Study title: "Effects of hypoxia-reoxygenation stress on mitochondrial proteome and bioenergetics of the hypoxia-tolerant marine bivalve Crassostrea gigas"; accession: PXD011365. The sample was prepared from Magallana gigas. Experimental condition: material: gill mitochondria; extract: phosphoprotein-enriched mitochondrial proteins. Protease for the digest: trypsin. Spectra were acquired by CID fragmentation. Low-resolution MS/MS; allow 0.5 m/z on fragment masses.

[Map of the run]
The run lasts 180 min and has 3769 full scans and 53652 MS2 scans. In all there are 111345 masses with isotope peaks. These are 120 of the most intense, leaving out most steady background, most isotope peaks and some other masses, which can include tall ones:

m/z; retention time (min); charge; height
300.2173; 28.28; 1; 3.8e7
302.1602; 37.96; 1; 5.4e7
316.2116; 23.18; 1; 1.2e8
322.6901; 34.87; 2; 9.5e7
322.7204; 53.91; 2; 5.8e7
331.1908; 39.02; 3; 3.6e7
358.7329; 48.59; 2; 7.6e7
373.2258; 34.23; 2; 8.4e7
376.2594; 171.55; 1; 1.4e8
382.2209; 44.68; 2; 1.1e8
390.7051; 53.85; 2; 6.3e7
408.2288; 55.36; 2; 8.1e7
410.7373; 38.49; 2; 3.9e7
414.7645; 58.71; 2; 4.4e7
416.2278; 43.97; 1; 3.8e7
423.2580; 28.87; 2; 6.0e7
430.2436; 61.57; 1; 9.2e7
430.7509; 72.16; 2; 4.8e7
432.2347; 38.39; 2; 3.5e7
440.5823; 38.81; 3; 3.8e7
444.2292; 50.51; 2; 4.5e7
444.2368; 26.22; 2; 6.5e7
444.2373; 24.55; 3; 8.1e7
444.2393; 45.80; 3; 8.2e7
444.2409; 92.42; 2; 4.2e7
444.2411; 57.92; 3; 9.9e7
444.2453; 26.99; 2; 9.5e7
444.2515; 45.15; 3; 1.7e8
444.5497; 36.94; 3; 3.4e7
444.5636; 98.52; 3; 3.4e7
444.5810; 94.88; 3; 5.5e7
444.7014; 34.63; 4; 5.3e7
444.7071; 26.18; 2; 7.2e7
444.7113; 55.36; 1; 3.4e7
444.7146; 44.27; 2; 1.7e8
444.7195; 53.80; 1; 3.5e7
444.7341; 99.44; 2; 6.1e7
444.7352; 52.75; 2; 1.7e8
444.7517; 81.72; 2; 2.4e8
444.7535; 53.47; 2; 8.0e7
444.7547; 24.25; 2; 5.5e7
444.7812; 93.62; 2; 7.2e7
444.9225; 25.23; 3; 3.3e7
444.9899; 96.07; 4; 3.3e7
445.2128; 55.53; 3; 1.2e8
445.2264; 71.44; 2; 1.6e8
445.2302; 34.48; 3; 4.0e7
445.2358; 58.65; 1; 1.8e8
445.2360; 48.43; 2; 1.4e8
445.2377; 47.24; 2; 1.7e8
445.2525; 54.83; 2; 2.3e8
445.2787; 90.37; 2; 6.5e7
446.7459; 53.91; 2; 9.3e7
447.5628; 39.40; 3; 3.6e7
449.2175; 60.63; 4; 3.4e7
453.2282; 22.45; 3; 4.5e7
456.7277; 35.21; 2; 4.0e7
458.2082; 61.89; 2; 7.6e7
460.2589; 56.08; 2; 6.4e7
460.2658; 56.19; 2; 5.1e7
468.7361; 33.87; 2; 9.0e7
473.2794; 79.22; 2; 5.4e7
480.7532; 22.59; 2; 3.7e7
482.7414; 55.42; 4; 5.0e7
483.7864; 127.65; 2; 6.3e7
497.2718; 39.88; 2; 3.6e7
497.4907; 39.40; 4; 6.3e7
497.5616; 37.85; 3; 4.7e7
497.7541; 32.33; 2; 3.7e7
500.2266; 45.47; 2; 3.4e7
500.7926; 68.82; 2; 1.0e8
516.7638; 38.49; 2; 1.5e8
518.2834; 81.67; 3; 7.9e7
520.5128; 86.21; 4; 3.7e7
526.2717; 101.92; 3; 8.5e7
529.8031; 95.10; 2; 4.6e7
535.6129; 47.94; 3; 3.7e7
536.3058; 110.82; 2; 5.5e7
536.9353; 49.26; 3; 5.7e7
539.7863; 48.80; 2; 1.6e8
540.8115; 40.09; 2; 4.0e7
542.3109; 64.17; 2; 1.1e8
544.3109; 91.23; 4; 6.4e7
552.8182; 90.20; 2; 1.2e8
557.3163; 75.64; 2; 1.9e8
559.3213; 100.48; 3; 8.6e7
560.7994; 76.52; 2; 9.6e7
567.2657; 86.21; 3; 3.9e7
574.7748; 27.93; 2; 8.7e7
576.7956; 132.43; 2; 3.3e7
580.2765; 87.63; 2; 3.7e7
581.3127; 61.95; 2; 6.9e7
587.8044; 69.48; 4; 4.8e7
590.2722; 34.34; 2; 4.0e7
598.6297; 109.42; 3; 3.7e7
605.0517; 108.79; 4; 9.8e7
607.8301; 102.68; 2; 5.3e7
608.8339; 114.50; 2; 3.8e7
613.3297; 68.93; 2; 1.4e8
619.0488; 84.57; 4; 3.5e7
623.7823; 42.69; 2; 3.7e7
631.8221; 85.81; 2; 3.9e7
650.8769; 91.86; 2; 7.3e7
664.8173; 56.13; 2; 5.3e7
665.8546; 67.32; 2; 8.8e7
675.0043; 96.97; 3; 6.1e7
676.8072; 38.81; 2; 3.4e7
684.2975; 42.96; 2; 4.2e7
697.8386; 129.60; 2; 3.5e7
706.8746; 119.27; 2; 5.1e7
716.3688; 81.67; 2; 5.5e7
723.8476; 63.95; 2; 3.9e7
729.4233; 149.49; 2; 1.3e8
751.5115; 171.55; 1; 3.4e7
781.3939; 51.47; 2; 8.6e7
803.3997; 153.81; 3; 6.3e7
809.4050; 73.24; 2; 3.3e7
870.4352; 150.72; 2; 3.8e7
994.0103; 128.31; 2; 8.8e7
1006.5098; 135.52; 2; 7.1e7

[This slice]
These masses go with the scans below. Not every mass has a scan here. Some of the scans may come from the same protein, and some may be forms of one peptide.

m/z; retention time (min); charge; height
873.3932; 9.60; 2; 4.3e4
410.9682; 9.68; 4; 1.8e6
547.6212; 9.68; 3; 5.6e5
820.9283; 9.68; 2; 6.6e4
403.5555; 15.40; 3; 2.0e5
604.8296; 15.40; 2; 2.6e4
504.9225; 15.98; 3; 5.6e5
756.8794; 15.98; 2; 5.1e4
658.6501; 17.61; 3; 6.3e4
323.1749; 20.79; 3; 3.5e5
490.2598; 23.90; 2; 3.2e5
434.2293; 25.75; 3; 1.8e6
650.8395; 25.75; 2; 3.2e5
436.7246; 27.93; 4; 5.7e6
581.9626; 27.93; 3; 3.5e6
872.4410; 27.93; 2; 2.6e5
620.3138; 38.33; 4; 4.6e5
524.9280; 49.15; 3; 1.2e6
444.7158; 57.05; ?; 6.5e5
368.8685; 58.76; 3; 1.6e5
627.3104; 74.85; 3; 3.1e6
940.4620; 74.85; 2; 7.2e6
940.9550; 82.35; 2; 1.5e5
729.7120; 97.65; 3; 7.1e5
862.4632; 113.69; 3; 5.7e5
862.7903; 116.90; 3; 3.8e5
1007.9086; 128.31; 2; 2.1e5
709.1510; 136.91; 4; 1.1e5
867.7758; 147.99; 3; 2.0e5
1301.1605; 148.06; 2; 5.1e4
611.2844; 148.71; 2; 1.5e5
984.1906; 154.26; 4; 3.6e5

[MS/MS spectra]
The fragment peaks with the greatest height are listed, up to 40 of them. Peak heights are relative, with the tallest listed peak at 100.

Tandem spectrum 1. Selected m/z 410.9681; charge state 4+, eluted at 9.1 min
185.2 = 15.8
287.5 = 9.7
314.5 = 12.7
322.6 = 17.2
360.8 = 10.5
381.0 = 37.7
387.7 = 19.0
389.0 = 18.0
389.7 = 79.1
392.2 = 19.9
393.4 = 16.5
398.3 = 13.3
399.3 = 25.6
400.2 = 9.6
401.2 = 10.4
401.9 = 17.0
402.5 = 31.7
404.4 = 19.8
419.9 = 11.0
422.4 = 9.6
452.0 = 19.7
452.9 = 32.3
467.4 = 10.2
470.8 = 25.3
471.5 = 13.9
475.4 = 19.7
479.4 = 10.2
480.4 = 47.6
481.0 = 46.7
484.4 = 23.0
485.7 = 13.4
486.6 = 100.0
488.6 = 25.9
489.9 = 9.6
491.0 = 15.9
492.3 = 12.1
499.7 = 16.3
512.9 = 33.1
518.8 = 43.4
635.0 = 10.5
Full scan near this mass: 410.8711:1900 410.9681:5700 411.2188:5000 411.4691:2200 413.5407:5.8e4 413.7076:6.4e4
Assigned peaks: 404.4 y3; 475.4 y4; 422.4 y8++; 470.8 y9++; 381.0 y11+++; 635.0 y12++; 452.9 y13+++; 486.6 y14+++; 518.8 y15+++; 185.2 b2; 484.4 b5-H2O
Sequences that fit: {"SPTSEAKPEAPAAEKK": 0.99}

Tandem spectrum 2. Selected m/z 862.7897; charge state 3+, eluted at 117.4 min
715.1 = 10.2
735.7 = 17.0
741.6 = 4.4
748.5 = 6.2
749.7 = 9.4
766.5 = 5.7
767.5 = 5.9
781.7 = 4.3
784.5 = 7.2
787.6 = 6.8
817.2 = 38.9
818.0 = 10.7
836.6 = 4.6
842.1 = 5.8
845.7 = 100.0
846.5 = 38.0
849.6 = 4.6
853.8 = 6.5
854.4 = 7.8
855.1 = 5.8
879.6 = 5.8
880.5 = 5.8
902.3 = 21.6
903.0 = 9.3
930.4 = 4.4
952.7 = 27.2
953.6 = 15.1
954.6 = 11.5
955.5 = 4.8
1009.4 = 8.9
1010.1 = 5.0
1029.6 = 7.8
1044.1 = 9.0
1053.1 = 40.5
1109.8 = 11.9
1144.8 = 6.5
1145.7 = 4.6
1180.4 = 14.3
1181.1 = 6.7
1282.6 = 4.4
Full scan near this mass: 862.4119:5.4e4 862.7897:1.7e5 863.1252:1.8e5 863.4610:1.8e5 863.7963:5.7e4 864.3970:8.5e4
Assigned peaks: 735.7 y15++; 817.2 y16++; 845.7 y17++; 902.3 y18++; 952.7 y19++; 1009.4 y20++; 1144.8 y23++; 1180.4 y24++; 784.5 b8; 766.5 b8-H2O; 767.5 b8-NH3; 879.6 b9-H2O
Sequences that fit: {"NIAAISLTIGYPTAASAPHSIAN[Deamidated]GFK": 0.70}

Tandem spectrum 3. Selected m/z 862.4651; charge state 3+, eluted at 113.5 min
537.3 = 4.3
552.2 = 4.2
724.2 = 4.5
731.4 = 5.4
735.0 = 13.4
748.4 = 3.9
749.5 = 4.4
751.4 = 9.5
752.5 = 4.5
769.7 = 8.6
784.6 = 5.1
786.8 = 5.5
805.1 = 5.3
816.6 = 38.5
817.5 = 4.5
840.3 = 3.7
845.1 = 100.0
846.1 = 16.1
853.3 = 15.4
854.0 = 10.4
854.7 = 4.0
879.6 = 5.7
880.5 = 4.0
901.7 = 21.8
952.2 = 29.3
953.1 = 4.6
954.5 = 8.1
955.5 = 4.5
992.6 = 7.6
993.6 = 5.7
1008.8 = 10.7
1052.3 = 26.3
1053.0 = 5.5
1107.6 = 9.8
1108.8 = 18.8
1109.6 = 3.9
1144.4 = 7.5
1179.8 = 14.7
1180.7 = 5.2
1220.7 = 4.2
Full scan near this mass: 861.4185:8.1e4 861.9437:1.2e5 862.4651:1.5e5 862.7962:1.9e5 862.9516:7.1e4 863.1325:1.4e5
Assigned peaks: 735.0 y15++; 816.6 y16++; 845.1 y17++; 901.7 y18++; 952.2 y19++; 1008.8 y20++; 1108.8 y22++; 1144.4 y23++; 1179.8 y24++; 784.6 b8; 954.5 b10; 552.2 b6-H2O; 879.6 b9-H2O; 1052.3 y21++ or b22-H2O++; 955.5 b10 13C
Sequences that fit: {"NIAAISLTIGYPTAASAPHSIANGFK": 0.90}

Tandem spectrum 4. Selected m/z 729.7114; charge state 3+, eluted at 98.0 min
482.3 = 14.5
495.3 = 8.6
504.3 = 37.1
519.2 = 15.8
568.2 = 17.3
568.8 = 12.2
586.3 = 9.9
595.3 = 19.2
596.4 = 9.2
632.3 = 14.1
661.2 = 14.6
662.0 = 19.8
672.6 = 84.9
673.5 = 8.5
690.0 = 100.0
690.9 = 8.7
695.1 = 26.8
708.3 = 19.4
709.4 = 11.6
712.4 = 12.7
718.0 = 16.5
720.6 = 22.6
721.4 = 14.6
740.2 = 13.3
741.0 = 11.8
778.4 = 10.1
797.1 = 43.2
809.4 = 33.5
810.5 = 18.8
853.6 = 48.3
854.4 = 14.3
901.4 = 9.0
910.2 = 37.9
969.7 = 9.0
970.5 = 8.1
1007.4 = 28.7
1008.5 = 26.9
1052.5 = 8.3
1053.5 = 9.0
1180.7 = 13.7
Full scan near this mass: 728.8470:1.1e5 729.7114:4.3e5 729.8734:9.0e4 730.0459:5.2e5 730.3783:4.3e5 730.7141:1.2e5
Assigned peaks: 1007.4 y10; 504.3 y10++; 568.2 y11++; 661.2 y12++; 690.0 y13++; 797.1 y15++; 853.6 y16++; 672.6 y19+++; 482.3 b5; 595.3 b6; 708.3 b7; 809.4 b8; 1052.5 b10; 1180.7 b11; 495.3 y10-H2O++; 740.2 y14++ or b15++; 910.2 y9 or y17++; 596.4 b6 13C; 810.5 b8 13C
Sequences that fit: {"GDPVIIITGWKPGSGSTNTMR": 0.99}

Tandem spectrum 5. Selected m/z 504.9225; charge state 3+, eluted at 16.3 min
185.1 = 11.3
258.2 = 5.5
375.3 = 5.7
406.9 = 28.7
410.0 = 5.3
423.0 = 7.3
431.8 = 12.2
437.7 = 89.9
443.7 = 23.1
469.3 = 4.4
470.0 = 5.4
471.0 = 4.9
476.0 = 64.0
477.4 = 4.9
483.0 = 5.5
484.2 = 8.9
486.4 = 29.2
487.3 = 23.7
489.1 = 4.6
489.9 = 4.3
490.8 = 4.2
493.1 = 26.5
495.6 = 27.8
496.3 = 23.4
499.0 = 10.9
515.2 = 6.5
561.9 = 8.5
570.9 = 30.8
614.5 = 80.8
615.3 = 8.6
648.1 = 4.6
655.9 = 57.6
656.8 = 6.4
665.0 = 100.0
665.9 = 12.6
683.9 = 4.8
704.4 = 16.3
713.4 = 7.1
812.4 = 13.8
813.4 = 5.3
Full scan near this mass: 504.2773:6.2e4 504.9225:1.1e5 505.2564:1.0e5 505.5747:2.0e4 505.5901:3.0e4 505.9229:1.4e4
Relative to scan 1, the neutral mass is about 128.10 Da lighter. Shared peaks include scan 1's b2. Moved by the same mass, divided by the ion's charge: that scan's y9++ to 406.9 (y8++ here), y12++ to 570.9 (y11++ here), y13+++ to 410.0 (y12+++ here), y14+++ to 443.7 (y13+++ here), y15+++ to 476.0 (y14+++ here).
Assigned peaks: 515.2 y5; 812.4 y8; 406.9 y8++; 570.9 y11++; 614.5 y12++; 410.0 y12+++; 665.0 y13++; 443.7 y13+++; 713.4 y14++; 476.0 y14+++; 185.1 b2; 683.9 b14++; 561.9 y11-H2O++; 655.9 y13-H2O++; 704.4 y14-H2O++; 484.2 b5-H2O; 499.0 precursor-H2O+++; 813.4 y8 13C
Sequences that fit: {"SPTSEAKPEAPAAEK": 0.99}

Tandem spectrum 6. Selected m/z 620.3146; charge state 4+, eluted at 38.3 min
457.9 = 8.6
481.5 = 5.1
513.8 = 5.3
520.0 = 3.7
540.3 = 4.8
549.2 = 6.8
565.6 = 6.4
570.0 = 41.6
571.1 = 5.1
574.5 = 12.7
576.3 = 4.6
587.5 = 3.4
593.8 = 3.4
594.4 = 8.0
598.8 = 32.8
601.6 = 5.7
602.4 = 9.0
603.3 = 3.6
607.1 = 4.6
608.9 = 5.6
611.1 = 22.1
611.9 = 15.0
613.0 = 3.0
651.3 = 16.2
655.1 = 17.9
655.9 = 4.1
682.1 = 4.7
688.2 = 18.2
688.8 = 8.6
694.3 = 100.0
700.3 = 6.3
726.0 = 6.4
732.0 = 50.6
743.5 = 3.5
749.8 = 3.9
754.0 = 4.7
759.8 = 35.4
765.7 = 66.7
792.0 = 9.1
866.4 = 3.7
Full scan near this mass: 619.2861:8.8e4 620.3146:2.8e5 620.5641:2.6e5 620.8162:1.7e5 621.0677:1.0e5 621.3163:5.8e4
Assigned peaks: 602.4 y5; 457.9 y8++; 655.1 y12++; 651.3 y18+++; 694.3 y19+++; 732.0 y20+++; 765.7 y21+++; 603.3 y5 13C
Sequences that fit: {"SPTIENAEEAKPAPESPKQETPK": 0.90}

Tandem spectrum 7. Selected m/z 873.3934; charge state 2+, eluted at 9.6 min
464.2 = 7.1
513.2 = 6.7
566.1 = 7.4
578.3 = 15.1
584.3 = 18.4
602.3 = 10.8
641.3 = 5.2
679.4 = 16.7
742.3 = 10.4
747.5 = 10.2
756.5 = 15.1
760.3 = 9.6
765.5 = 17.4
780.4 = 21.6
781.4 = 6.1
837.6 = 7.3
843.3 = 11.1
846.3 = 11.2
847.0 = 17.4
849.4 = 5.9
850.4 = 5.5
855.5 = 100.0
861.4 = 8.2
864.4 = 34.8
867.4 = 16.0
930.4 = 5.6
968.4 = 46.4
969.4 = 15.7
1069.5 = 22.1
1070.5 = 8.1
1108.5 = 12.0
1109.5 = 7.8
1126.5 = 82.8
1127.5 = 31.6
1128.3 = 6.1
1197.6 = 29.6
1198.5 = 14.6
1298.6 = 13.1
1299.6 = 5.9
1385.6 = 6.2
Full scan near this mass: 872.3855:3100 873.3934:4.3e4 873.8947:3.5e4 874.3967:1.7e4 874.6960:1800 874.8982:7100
Assigned peaks: 464.2 y4; 578.3 y5; 679.4 y6; 780.4 y7; 867.4 y8; 968.4 y9; 1069.5 y10; 1126.5 y11; 1197.6 y12; 1298.6 y13; 1385.6 y14; 765.5 y16++; 849.4 y8-H2O; 1108.5 y11-H2O; 756.5 y16-H2O++; 602.3 b7-H2O; 760.3 b9-H2O; 861.4 b10-H2O; 864.4 precursor-H2O++; 781.4 y7 13C; 969.4 y9 13C; 1070.5 y10 13C; 1127.5 y11 13C; 1198.5 y12 13C; 1299.6 y13 13C
Sequences that fit: {"SEGSSTAGTTSTTNTTSR": 0.99}

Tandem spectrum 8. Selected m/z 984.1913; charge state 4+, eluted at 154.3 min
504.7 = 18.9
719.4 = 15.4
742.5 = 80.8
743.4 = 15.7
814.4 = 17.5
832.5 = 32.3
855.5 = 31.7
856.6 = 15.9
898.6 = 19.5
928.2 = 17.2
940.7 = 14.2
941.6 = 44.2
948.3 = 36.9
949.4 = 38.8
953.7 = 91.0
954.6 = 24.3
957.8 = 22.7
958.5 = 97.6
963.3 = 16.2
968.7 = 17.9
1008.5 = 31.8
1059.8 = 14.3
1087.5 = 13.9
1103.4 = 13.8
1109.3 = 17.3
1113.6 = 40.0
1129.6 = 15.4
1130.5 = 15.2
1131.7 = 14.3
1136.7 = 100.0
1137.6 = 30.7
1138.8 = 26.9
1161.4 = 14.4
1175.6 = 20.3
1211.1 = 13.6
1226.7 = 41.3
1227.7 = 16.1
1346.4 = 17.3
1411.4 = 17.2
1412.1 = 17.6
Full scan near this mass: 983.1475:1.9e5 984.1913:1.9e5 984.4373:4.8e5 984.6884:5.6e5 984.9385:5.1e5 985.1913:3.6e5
Assigned peaks: none made
Sequences that fit: no peptide assigned

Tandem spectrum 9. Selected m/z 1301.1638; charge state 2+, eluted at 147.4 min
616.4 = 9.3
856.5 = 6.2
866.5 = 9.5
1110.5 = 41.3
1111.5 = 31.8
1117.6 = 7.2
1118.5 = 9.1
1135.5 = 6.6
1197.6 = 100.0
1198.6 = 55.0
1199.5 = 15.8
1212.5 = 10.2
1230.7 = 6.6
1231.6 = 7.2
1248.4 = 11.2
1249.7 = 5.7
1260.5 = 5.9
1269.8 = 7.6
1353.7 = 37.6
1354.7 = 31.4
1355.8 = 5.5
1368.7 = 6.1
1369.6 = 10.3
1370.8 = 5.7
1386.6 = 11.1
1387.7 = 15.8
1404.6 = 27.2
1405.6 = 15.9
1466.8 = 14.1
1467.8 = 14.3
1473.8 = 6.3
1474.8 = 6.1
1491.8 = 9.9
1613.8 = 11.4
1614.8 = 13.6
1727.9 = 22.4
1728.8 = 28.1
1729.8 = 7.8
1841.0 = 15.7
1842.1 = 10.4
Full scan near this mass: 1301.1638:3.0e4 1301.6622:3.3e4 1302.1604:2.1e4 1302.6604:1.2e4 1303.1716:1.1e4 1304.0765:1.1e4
Assigned peaks: 616.4 y6; 866.5 y8; 1110.5 y10; 1197.6 y11; 1353.7 y13; 1466.8 y14; 1613.8 y15; 1727.9 y16; 1841.0 y17; 1135.5 b11; 1404.6 b14; 1491.8 b15; 856.5 b9-H2O; 1117.6 b11-H2O; 1118.5 b11-NH3; 1230.7 b12-H2O; 1231.6 b12-NH3; 1386.6 b14-H2O; 1387.7 b14-NH3; 1473.8 b15-H2O; 1111.5 y10 13C; 1198.6 y11 13C; 1354.7 y13 13C; 1405.6 b14 13C; 1467.8 y14 13C; 1614.8 y15 13C; 1728.8 y16 13C; 1842.1 y17 13C
Sequences that fit: {"VGSSESTLLNM[Oxidation]LGVSPFSYGLAVEK": 0.90}

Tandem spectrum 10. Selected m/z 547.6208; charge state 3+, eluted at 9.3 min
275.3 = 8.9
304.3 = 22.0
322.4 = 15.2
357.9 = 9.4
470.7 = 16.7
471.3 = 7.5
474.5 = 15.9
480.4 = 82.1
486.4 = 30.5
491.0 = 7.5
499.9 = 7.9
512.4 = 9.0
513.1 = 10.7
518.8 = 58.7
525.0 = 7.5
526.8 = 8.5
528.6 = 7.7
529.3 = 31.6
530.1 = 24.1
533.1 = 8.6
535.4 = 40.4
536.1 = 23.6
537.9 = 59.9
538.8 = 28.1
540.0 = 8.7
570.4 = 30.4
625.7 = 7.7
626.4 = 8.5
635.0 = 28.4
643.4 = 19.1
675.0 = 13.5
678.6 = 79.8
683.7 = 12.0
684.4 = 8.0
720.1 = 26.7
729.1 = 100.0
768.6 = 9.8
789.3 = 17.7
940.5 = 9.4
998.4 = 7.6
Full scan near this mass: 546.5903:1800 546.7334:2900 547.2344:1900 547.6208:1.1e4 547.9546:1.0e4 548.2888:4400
Same neutral mass as scan 1, in a different charge state and at about the same time. Recurring here: scan 1's y9++, y12++, y14+++ and y15+++.
Assigned peaks: 275.3 y2; 643.4 y6; 322.4 y6++; 357.9 y7++; 940.5 y9; 470.7 y9++; 570.4 y11++; 635.0 y12++; 678.6 y13++; 729.1 y14++; 486.4 y14+++; 518.8 y15+++; 998.4 b10; 499.9 b10++; 683.7 b14++; 529.3 y5-NH3; 720.1 y14-H2O++; 768.6 y15-H2O++; 491.0 b10-H2O++; 675.0 b14-H2O++
Sequences that fit: {"SPTSEAKPEAPAAEKK": 0.99}

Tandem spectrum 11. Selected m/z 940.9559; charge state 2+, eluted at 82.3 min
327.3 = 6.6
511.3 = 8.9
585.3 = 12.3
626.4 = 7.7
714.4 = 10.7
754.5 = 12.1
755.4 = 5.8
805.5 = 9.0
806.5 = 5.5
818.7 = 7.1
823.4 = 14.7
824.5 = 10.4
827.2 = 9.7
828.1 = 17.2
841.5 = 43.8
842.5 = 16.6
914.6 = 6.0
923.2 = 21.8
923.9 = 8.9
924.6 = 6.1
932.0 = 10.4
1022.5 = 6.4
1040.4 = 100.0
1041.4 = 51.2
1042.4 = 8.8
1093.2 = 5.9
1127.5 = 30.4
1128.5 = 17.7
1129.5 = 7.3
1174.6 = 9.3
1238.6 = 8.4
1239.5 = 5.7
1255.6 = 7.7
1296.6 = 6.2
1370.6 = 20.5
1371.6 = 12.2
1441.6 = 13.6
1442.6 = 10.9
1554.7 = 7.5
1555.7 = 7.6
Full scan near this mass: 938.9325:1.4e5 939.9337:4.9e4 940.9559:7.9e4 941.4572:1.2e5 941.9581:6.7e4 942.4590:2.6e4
Assigned peaks: 585.3 y4; 714.4 y5; 1040.4 y8; 1127.5 y9; 1255.6 y10; 1370.6 y11; 1441.6 y12; 1554.7 y13; 827.2 y14++; 327.3 b3; 511.3 b5; 626.4 b6; 754.5 b7; 841.5 b8; 1296.6 b12; 1022.5 y8-H2O; 823.4 b8-H2O; 932.0 precursor-H2O++; 755.4 b7 13C; 842.5 b8 13C; 1041.4 y8 13C; 1128.5 y9 13C; 1371.6 y11 13C; 1555.7 y13 13C
Sequences that fit: {"VQVLADQSPN[Deamidated]NEYQFK": 0.80, "VQVLADQSPNN[Deamidated]EYQFK": 0.15}
The doubt is over which residue is modified.

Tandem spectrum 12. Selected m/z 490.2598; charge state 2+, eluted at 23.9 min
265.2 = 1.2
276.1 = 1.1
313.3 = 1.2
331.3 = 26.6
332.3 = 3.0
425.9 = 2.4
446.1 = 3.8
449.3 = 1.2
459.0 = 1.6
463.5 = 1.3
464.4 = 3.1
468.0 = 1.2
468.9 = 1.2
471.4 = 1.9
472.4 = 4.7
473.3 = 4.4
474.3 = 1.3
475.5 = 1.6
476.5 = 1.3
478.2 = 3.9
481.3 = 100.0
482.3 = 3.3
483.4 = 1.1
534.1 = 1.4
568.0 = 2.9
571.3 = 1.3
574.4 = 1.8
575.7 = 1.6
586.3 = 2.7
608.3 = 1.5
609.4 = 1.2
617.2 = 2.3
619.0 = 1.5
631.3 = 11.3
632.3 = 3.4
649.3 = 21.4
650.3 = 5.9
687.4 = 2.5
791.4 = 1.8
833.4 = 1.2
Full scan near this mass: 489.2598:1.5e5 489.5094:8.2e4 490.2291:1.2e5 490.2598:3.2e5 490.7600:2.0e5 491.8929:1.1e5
Assigned peaks: 331.3 y3; 446.1 y4; 687.4 y6; 425.9 y7++; 649.3 b5; 631.3 b5-H2O; 481.3 precursor-H2O++; 650.3 b5 13C
Sequences that fit: {"EYLKDPSK": 0.99}

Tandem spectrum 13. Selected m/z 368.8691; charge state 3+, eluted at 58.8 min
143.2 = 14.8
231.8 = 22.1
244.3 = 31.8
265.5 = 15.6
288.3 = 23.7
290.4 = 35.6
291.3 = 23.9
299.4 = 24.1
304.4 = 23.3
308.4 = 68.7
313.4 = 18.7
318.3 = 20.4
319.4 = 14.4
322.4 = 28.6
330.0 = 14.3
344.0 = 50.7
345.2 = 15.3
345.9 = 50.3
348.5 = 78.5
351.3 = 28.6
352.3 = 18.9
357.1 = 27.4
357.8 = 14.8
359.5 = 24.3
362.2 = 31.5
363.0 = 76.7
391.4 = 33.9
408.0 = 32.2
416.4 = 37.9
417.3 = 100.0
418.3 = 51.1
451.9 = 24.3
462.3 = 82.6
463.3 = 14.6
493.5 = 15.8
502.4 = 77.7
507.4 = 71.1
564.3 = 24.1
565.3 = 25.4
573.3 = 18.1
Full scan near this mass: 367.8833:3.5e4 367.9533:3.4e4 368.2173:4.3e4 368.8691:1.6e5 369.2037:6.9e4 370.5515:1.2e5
Assigned peaks: 244.3 y2; 391.4 y3; 462.3 y4; 231.8 y4++; 451.9 y8++; 502.4 y9++; 313.4 b6-H2O++; 322.4 b6++ or b3-H2O; 363.0 precursor-H2O+++; 463.3 y4 13C
Sequences that fit: {"TTHFGVAFPK": 0.35}

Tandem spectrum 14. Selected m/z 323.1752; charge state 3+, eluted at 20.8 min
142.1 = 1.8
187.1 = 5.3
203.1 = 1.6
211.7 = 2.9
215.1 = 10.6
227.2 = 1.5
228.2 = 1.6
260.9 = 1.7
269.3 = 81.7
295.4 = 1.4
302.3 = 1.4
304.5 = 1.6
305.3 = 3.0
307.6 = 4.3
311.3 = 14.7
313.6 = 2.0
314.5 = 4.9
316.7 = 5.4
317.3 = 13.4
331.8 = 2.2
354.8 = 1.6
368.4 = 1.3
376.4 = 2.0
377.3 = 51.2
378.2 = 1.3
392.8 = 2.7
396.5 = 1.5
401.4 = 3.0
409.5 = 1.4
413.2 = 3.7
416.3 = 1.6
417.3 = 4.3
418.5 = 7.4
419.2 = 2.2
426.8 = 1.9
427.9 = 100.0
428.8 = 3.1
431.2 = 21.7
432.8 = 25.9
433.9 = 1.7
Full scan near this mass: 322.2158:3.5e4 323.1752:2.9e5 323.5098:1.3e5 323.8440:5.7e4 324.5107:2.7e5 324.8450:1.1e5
Assigned peaks: 269.3 y4++; 377.3 y6++; 427.9 y7++; 215.1 b2; 431.2 b4; 413.2 b4-H2O; 187.1 a2; 317.3 precursor-H2O+++
Sequences that fit: {"ITTDDKFK": 0.80}

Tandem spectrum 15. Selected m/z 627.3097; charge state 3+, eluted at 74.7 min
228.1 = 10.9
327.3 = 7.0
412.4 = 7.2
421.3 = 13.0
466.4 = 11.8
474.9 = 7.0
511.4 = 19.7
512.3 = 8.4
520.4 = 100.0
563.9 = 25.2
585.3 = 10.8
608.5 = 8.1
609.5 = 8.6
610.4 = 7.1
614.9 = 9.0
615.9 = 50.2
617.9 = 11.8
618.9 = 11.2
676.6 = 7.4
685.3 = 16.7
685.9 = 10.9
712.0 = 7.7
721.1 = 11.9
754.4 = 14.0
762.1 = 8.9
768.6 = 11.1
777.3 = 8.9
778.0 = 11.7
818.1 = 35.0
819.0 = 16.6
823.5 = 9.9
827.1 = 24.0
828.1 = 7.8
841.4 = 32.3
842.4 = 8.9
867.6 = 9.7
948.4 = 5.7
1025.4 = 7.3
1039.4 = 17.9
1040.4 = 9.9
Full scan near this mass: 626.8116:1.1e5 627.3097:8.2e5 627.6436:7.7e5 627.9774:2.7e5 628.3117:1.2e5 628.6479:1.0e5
Assigned peaks: 585.3 y4; 1039.4 y8; 520.4 y8++; 563.9 y9++; 685.3 y11++; 777.3 y13++; 827.1 y14++; 228.1 b2; 327.3 b3; 754.4 b7; 841.4 b8; 421.3 b8++; 867.6 b15++; 712.0 y12-H2O++; 768.6 y13-H2O++; 818.1 y14-H2O++; 511.4 b5 or y8-H2O++; 721.1 y12++ or b13-H2O++; 842.4 b8 13C; 1040.4 y8 13C
Sequences that fit: {"VQVLADQSPNNEYQFK": 0.99}

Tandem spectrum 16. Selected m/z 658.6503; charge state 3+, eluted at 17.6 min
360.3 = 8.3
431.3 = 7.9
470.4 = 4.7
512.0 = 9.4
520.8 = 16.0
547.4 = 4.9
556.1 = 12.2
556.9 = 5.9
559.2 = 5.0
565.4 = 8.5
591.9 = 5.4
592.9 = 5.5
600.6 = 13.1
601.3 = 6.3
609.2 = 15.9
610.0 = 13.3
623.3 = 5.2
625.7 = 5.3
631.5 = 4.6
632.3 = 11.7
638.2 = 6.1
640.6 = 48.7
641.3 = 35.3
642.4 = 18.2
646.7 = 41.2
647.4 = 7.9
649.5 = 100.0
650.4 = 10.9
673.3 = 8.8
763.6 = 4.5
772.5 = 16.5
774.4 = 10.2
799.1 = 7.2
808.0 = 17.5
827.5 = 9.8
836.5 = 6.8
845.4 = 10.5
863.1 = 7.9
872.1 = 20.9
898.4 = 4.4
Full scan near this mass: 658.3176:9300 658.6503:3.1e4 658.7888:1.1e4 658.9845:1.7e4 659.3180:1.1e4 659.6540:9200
Assigned peaks: 360.3 y4; 431.3 y5; 559.2 y6; 673.3 y7; 774.4 y8; 845.4 y9; 565.4 b11++; 772.5 b15++; 808.0 b16++; 836.5 b17++; 872.1 b18++; 623.3 b6-H2O; 520.8 b10-H2O++; 591.9 b12-H2O++; 827.5 y9-H2O or b17-H2O++
Sequences that fit: {"RNDAPSQSTTAATNQAGAGR": 0.90}

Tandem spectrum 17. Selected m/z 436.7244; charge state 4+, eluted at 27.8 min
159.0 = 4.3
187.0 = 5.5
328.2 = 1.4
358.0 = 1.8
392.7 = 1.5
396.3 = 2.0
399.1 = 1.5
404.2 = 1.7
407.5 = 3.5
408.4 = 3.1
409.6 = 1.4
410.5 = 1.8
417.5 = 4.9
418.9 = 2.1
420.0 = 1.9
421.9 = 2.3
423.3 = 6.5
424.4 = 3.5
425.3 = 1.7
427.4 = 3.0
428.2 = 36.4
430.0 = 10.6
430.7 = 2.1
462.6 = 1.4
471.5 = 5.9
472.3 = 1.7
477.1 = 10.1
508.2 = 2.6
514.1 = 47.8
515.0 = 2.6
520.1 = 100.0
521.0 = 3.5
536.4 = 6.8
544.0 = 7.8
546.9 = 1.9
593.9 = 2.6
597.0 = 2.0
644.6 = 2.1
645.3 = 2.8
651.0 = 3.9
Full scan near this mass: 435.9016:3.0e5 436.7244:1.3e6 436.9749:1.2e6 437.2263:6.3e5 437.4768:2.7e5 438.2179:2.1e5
Assigned peaks: 536.4 y9++; 593.9 y10++; 651.0 y12++; 477.1 y13+++; 520.1 y14+++; 187.0 b2; 159.0 a2; 514.1 b10-H2O++ or y14-H2O+++
Sequences that fit: {"DAEKGGDEENTKPLLK": 0.98}

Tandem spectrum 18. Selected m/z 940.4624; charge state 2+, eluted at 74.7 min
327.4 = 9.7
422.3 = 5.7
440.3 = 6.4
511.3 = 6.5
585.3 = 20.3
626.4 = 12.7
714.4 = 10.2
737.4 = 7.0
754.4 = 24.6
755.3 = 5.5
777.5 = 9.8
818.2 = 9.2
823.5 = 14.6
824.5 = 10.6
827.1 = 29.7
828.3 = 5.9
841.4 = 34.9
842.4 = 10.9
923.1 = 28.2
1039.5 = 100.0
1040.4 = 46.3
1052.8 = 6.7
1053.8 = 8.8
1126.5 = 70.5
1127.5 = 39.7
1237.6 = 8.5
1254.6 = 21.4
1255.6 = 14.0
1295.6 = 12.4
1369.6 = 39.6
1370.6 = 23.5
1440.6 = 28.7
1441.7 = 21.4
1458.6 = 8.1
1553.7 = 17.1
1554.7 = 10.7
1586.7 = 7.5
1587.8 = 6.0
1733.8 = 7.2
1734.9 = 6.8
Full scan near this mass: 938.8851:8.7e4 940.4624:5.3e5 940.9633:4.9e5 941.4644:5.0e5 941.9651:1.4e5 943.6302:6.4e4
Same neutral mass as scan 15, in a different charge state and at about the same time. The peaks in common include scan 15's b7, b8, y4, y8, y13++ and y14++.
Assigned peaks: 585.3 y4; 714.4 y5; 828.3 y6; 1039.5 y8; 1126.5 y9; 1254.6 y10; 1369.6 y11; 1440.6 y12; 1553.7 y13; 777.5 y13++; 827.1 y14++; 440.3 b4; 511.3 b5; 626.4 b6; 754.4 b7; 841.4 b8; 1295.6 b12; 1458.6 b13; 1586.7 b14; 1733.8 b15; 1237.6 y10-NH3; 818.2 y14-H2O++; 737.4 b7-NH3; 823.5 b8-H2O; 755.3 b7 13C; 842.4 b8 13C; 1040.4 y8 13C; 1127.5 y9 13C; 1255.6 y10 13C; 1370.6 y11 13C; 1554.7 y13 13C; 1587.8 b14 13C; 1734.9 b15 13C
Sequences that fit: {"VQVLADQSPNNEYQFK": 0.99}

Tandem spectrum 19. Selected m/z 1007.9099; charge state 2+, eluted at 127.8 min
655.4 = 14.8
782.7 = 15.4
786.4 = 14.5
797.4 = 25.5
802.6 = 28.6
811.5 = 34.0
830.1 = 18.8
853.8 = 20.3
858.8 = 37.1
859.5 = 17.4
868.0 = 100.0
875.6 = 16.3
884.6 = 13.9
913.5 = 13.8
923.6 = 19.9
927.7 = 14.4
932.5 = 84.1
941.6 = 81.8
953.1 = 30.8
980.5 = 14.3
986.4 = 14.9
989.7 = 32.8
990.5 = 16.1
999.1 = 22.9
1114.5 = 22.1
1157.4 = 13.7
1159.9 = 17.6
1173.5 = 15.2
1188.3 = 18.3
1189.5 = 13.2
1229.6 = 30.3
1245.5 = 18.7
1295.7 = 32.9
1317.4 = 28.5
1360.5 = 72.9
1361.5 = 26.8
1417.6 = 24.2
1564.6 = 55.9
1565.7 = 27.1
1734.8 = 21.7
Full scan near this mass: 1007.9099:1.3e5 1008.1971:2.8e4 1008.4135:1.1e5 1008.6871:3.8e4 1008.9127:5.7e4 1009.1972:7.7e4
Assigned peaks: 655.4 y6; 786.4 y7; 797.4 b7; 884.6 b8; 1114.5 b10; 1229.6 b11; 1360.5 b12; 1417.6 b13; 1564.6 b14; 811.5 b15++; 1734.8 b16; 868.0 b16++; 941.6 b17++; 999.1 precursor-H2O++; 1361.5 b12 13C; 1565.7 b14 13C
Sequences that fit: {"KPEPESESDDDMGFGLFD": 0.99}

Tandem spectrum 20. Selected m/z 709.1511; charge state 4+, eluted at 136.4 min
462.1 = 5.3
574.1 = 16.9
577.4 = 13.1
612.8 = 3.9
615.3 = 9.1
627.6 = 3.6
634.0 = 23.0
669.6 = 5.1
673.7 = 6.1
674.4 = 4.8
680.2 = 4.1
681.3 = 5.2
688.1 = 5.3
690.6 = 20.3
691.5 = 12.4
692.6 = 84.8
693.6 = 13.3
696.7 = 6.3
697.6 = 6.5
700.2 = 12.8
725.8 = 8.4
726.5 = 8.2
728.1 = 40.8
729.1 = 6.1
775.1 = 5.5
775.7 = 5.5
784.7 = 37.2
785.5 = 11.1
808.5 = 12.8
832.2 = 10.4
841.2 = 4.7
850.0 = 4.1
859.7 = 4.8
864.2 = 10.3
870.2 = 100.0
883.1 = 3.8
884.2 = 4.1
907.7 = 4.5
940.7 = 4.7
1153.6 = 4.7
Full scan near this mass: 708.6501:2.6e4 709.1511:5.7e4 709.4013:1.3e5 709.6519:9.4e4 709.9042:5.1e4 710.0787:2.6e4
Assigned peaks: 615.3 y5; 692.6 y13++; 728.1 y14++; 784.7 y15++; 841.2 y16++; 808.5 y23+++; 870.2 y25+++; 1153.6 b11; 577.4 b11++; 634.0 b12++; 690.6 b13++; 725.8 b14++; 832.2 y16-H2O++ or y24+++
Sequences that fit: {"IINAVDVANKDLLAPITGITSVPSFHK": 0.90}

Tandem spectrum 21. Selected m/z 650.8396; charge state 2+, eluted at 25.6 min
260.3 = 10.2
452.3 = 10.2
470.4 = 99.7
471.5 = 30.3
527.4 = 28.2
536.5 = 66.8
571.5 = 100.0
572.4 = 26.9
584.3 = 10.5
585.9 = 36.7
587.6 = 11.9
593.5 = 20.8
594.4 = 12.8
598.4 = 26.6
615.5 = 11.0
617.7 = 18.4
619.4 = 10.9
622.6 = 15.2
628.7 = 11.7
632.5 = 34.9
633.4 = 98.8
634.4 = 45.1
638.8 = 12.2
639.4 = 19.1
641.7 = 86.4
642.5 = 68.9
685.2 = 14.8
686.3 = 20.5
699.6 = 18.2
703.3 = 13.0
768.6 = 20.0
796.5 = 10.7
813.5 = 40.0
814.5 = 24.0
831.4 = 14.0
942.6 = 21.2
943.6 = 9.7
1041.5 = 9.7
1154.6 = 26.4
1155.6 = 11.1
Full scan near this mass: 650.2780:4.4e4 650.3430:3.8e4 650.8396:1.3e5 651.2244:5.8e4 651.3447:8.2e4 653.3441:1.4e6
Assigned peaks: 260.3 y2; 470.4 y4; 598.4 y5; 699.6 y6; 813.5 y7; 942.6 y8; 536.5 y9++; 622.6 y11++; 703.3 b7; 831.4 b8; 1041.5 b10; 1154.6 b11; 452.3 y4-H2O; 796.5 y7-NH3; 527.4 y9-H2O++; 584.3 b6-H2O; 685.2 b7-H2O; 686.3 b7-NH3; 641.7 precursor-H2O++; 471.5 y4 13C; 814.5 y7 13C; 943.6 y8 13C; 1155.6 b11 13C
Sequences that fit: {"GGDEENTKPLLK": 0.99}

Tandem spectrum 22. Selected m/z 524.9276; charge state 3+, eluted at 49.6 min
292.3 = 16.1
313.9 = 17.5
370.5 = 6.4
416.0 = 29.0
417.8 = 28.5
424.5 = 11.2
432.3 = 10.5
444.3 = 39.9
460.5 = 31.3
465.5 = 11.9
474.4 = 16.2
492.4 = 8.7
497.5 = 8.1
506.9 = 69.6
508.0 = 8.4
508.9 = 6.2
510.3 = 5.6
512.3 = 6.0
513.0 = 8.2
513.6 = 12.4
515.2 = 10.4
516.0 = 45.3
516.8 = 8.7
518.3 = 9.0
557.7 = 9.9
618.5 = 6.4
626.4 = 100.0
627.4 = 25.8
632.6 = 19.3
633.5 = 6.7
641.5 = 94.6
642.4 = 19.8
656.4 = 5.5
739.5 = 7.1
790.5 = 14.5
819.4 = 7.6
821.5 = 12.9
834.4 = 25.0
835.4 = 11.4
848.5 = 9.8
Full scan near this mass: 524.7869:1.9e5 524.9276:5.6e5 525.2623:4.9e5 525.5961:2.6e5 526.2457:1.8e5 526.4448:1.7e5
Assigned peaks: none made
Sequences that fit: no peptide assigned

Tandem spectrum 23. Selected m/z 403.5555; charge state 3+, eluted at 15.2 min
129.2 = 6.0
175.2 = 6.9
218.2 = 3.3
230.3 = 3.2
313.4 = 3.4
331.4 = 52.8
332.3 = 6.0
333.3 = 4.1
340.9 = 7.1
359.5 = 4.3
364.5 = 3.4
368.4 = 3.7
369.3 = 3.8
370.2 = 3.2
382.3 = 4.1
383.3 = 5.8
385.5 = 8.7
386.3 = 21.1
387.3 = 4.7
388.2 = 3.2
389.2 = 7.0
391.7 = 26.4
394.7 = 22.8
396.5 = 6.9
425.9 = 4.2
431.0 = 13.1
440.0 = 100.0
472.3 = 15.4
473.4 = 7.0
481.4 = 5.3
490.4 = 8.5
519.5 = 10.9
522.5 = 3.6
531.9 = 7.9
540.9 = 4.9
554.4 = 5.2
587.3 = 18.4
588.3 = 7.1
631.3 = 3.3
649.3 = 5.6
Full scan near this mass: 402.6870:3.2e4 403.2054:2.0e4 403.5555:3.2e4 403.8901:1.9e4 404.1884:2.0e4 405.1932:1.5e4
Assigned peaks: 331.4 y3; 425.9 y7++; 490.4 y8++; 554.4 y9++; 230.3 b2; 382.3 b6++; 440.0 b7++; 531.9 b9++; 431.0 b7-H2O++
Sequences that fit: {"TKEYLKDPSK": 0.99}

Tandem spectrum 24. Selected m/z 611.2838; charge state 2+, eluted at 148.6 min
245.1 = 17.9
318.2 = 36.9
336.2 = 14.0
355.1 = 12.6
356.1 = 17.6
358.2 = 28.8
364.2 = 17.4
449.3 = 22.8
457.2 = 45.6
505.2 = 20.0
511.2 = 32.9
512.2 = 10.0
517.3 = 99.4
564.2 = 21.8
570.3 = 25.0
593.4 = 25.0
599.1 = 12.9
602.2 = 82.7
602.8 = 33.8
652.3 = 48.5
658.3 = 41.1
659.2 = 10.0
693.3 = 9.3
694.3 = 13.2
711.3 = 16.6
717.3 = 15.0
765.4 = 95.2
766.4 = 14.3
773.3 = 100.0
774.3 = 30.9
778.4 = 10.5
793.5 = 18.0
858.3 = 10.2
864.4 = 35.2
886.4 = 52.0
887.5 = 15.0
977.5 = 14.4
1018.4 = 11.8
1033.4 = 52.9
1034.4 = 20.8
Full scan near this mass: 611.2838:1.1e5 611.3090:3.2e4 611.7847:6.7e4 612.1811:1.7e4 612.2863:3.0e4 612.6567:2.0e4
Assigned peaks: 364.2 y3; 511.2 y4; 658.3 y5; 773.3 y6; 886.4 y7; 1033.4 y8; 517.3 y8++; 336.2 b3; 449.3 b4; 564.2 b5; 711.3 b6; 858.3 b7; 1018.4 b8; 318.2 b3-H2O; 693.3 b6-H2O; 602.2 precursor-H2O++; 512.2 y4 13C; 659.2 y5 13C; 774.3 y6 13C; 887.5 y7 13C; 1034.4 y8 13C
Sequences that fit: {"STFLDFFC[Carbamidomethyl]GK": 0.99}

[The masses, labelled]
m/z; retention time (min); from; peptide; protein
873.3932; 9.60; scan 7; SEGSSTAGTTSTTNTTSR; Uncharacterized protein (A0A8W8IFK9)
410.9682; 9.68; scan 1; SPTSEAKPEAPAAEKK; Neural cell adhesion molecule 1 (A0A8W8L5W6)
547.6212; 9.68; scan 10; SPTSEAKPEAPAAEKK; Neural cell adhesion molecule 1 (A0A8W8L5W6)
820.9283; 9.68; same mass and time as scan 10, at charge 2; SPTSEAKPEAPAAEKK; Neural cell adhesion molecule 1 (A0A8W8L5W6)
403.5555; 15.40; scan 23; TKEYLKDPSK; 60S acidic ribosomal protein P0 (K1QWX2)
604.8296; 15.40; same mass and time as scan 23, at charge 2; TKEYLKDPSK; 60S acidic ribosomal protein P0 (K1QWX2)
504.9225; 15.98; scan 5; SPTSEAKPEAPAAEK; Neural cell adhesion molecule 1 (A0A8W8L5W6)
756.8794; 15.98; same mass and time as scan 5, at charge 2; SPTSEAKPEAPAAEK; Neural cell adhesion molecule 1 (A0A8W8L5W6)
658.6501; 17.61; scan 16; RNDAPSQSTTAATNQAGAGR; Uncharacterized protein (A0A8W8IFK9)
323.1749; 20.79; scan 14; ITTDDKFK (uncertain); Pyruvate kinase (A0A8W8NSF6), if the peptide is right
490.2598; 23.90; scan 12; EYLKDPSK; 60S acidic ribosomal protein P0 (K1QWX2)
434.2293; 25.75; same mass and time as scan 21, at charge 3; GGDEENTKPLLK; Neural cell adhesion molecule 1 (A0A8W8L5W6)
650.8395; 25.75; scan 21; GGDEENTKPLLK; Neural cell adhesion molecule 1 (A0A8W8L5W6)
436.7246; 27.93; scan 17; DAEKGGDEENTKPLLK; Neural cell adhesion molecule 1 (A0A8W8L5W6)
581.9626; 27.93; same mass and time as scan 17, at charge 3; DAEKGGDEENTKPLLK; Neural cell adhesion molecule 1 (A0A8W8L5W6)
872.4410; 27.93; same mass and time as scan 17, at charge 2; DAEKGGDEENTKPLLK; Neural cell adhesion molecule 1 (A0A8W8L5W6)
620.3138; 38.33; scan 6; SPTIENAEEAKPAPESPKQETPK; Neural cell adhesion molecule 1 (A0A8W8L5W6)
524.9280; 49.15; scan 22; unknown; -
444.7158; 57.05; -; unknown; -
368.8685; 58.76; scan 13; TTHFGVAFPK (only a guess); a variant or close relative of Alanine--tRNA ligase (K1QT13), if the peptide is right
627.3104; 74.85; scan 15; VQVLADQSPNNEYQFK; Neural cell adhesion molecule 1 (A0A8W8L5W6)
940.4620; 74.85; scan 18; VQVLADQSPNNEYQFK; Neural cell adhesion molecule 1 (A0A8W8L5W6)
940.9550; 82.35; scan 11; VQVLADQSPN[Deamidated]NEYQFK (site uncertain); Neural cell adhesion molecule 1 (A0A8W8L5W6)
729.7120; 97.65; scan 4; GDPVIIITGWKPGSGSTNTMR; Pyruvate kinase (A0A8W8NSF6)
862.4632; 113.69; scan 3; NIAAISLTIGYPTAASAPHSIANGFK; 60S acidic ribosomal protein P0 (K1QWX2)
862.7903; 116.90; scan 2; NIAAISLTIGYPTAASAPHSIAN[Deamidated]GFK (uncertain); 60S acidic ribosomal protein P0 (K1QWX2), if the peptide is right
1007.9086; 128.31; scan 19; KPEPESESDDDMGFGLFD; 60S acidic ribosomal protein P0 (K1QWX2)
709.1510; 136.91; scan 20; IINAVDVANKDLLAPITGITSVPSFHK; Pyruvate kinase (A0A8W8NSF6)
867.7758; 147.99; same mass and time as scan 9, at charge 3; VGSSESTLLNM[Oxidation]LGVSPFSYGLAVEK; 60S acidic ribosomal protein P0 (K1QWX2)
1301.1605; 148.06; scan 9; VGSSESTLLNM[Oxidation]LGVSPFSYGLAVEK; 60S acidic ribosomal protein P0 (K1QWX2)
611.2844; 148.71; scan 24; STFLDFFC[Carbamidomethyl]GK; Alanine--tRNA ligase (K1QT13)
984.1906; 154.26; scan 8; unknown; -

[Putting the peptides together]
- Scans 1, 5, 6, 10, 11, 15, 17, 18 and 21: 6 peptides of Neural cell adhesion molecule 1 (A0A8W8L5W6, Magallana gigas). These scans cover residues 661-676, 819-834, 861-883 and 891-906 of its 909 residues.
- Scans 3, 9, 12, 19 and 23: 5 peptides of 60S acidic ribosomal protein P0 (CGI_10010682, K1QWX2, Magallana gigas). These scans cover residues 167-191, 221-246, 265-274 and 297-314 of its 314 residues. Scan 2 may belong here too.
- Scans 4 and 20: 2 peptides of Pyruvate kinase (A0A8W8NSF6, Magallana gigas). These scans cover residues 657-704 of its 732 residues. Scan 14 may belong here too.
- Scans 7 and 16: 2 peptides of Uncharacterized protein (A0A8W8IFK9, Magallana gigas). These scans cover residues 736-773 of its 866 residues.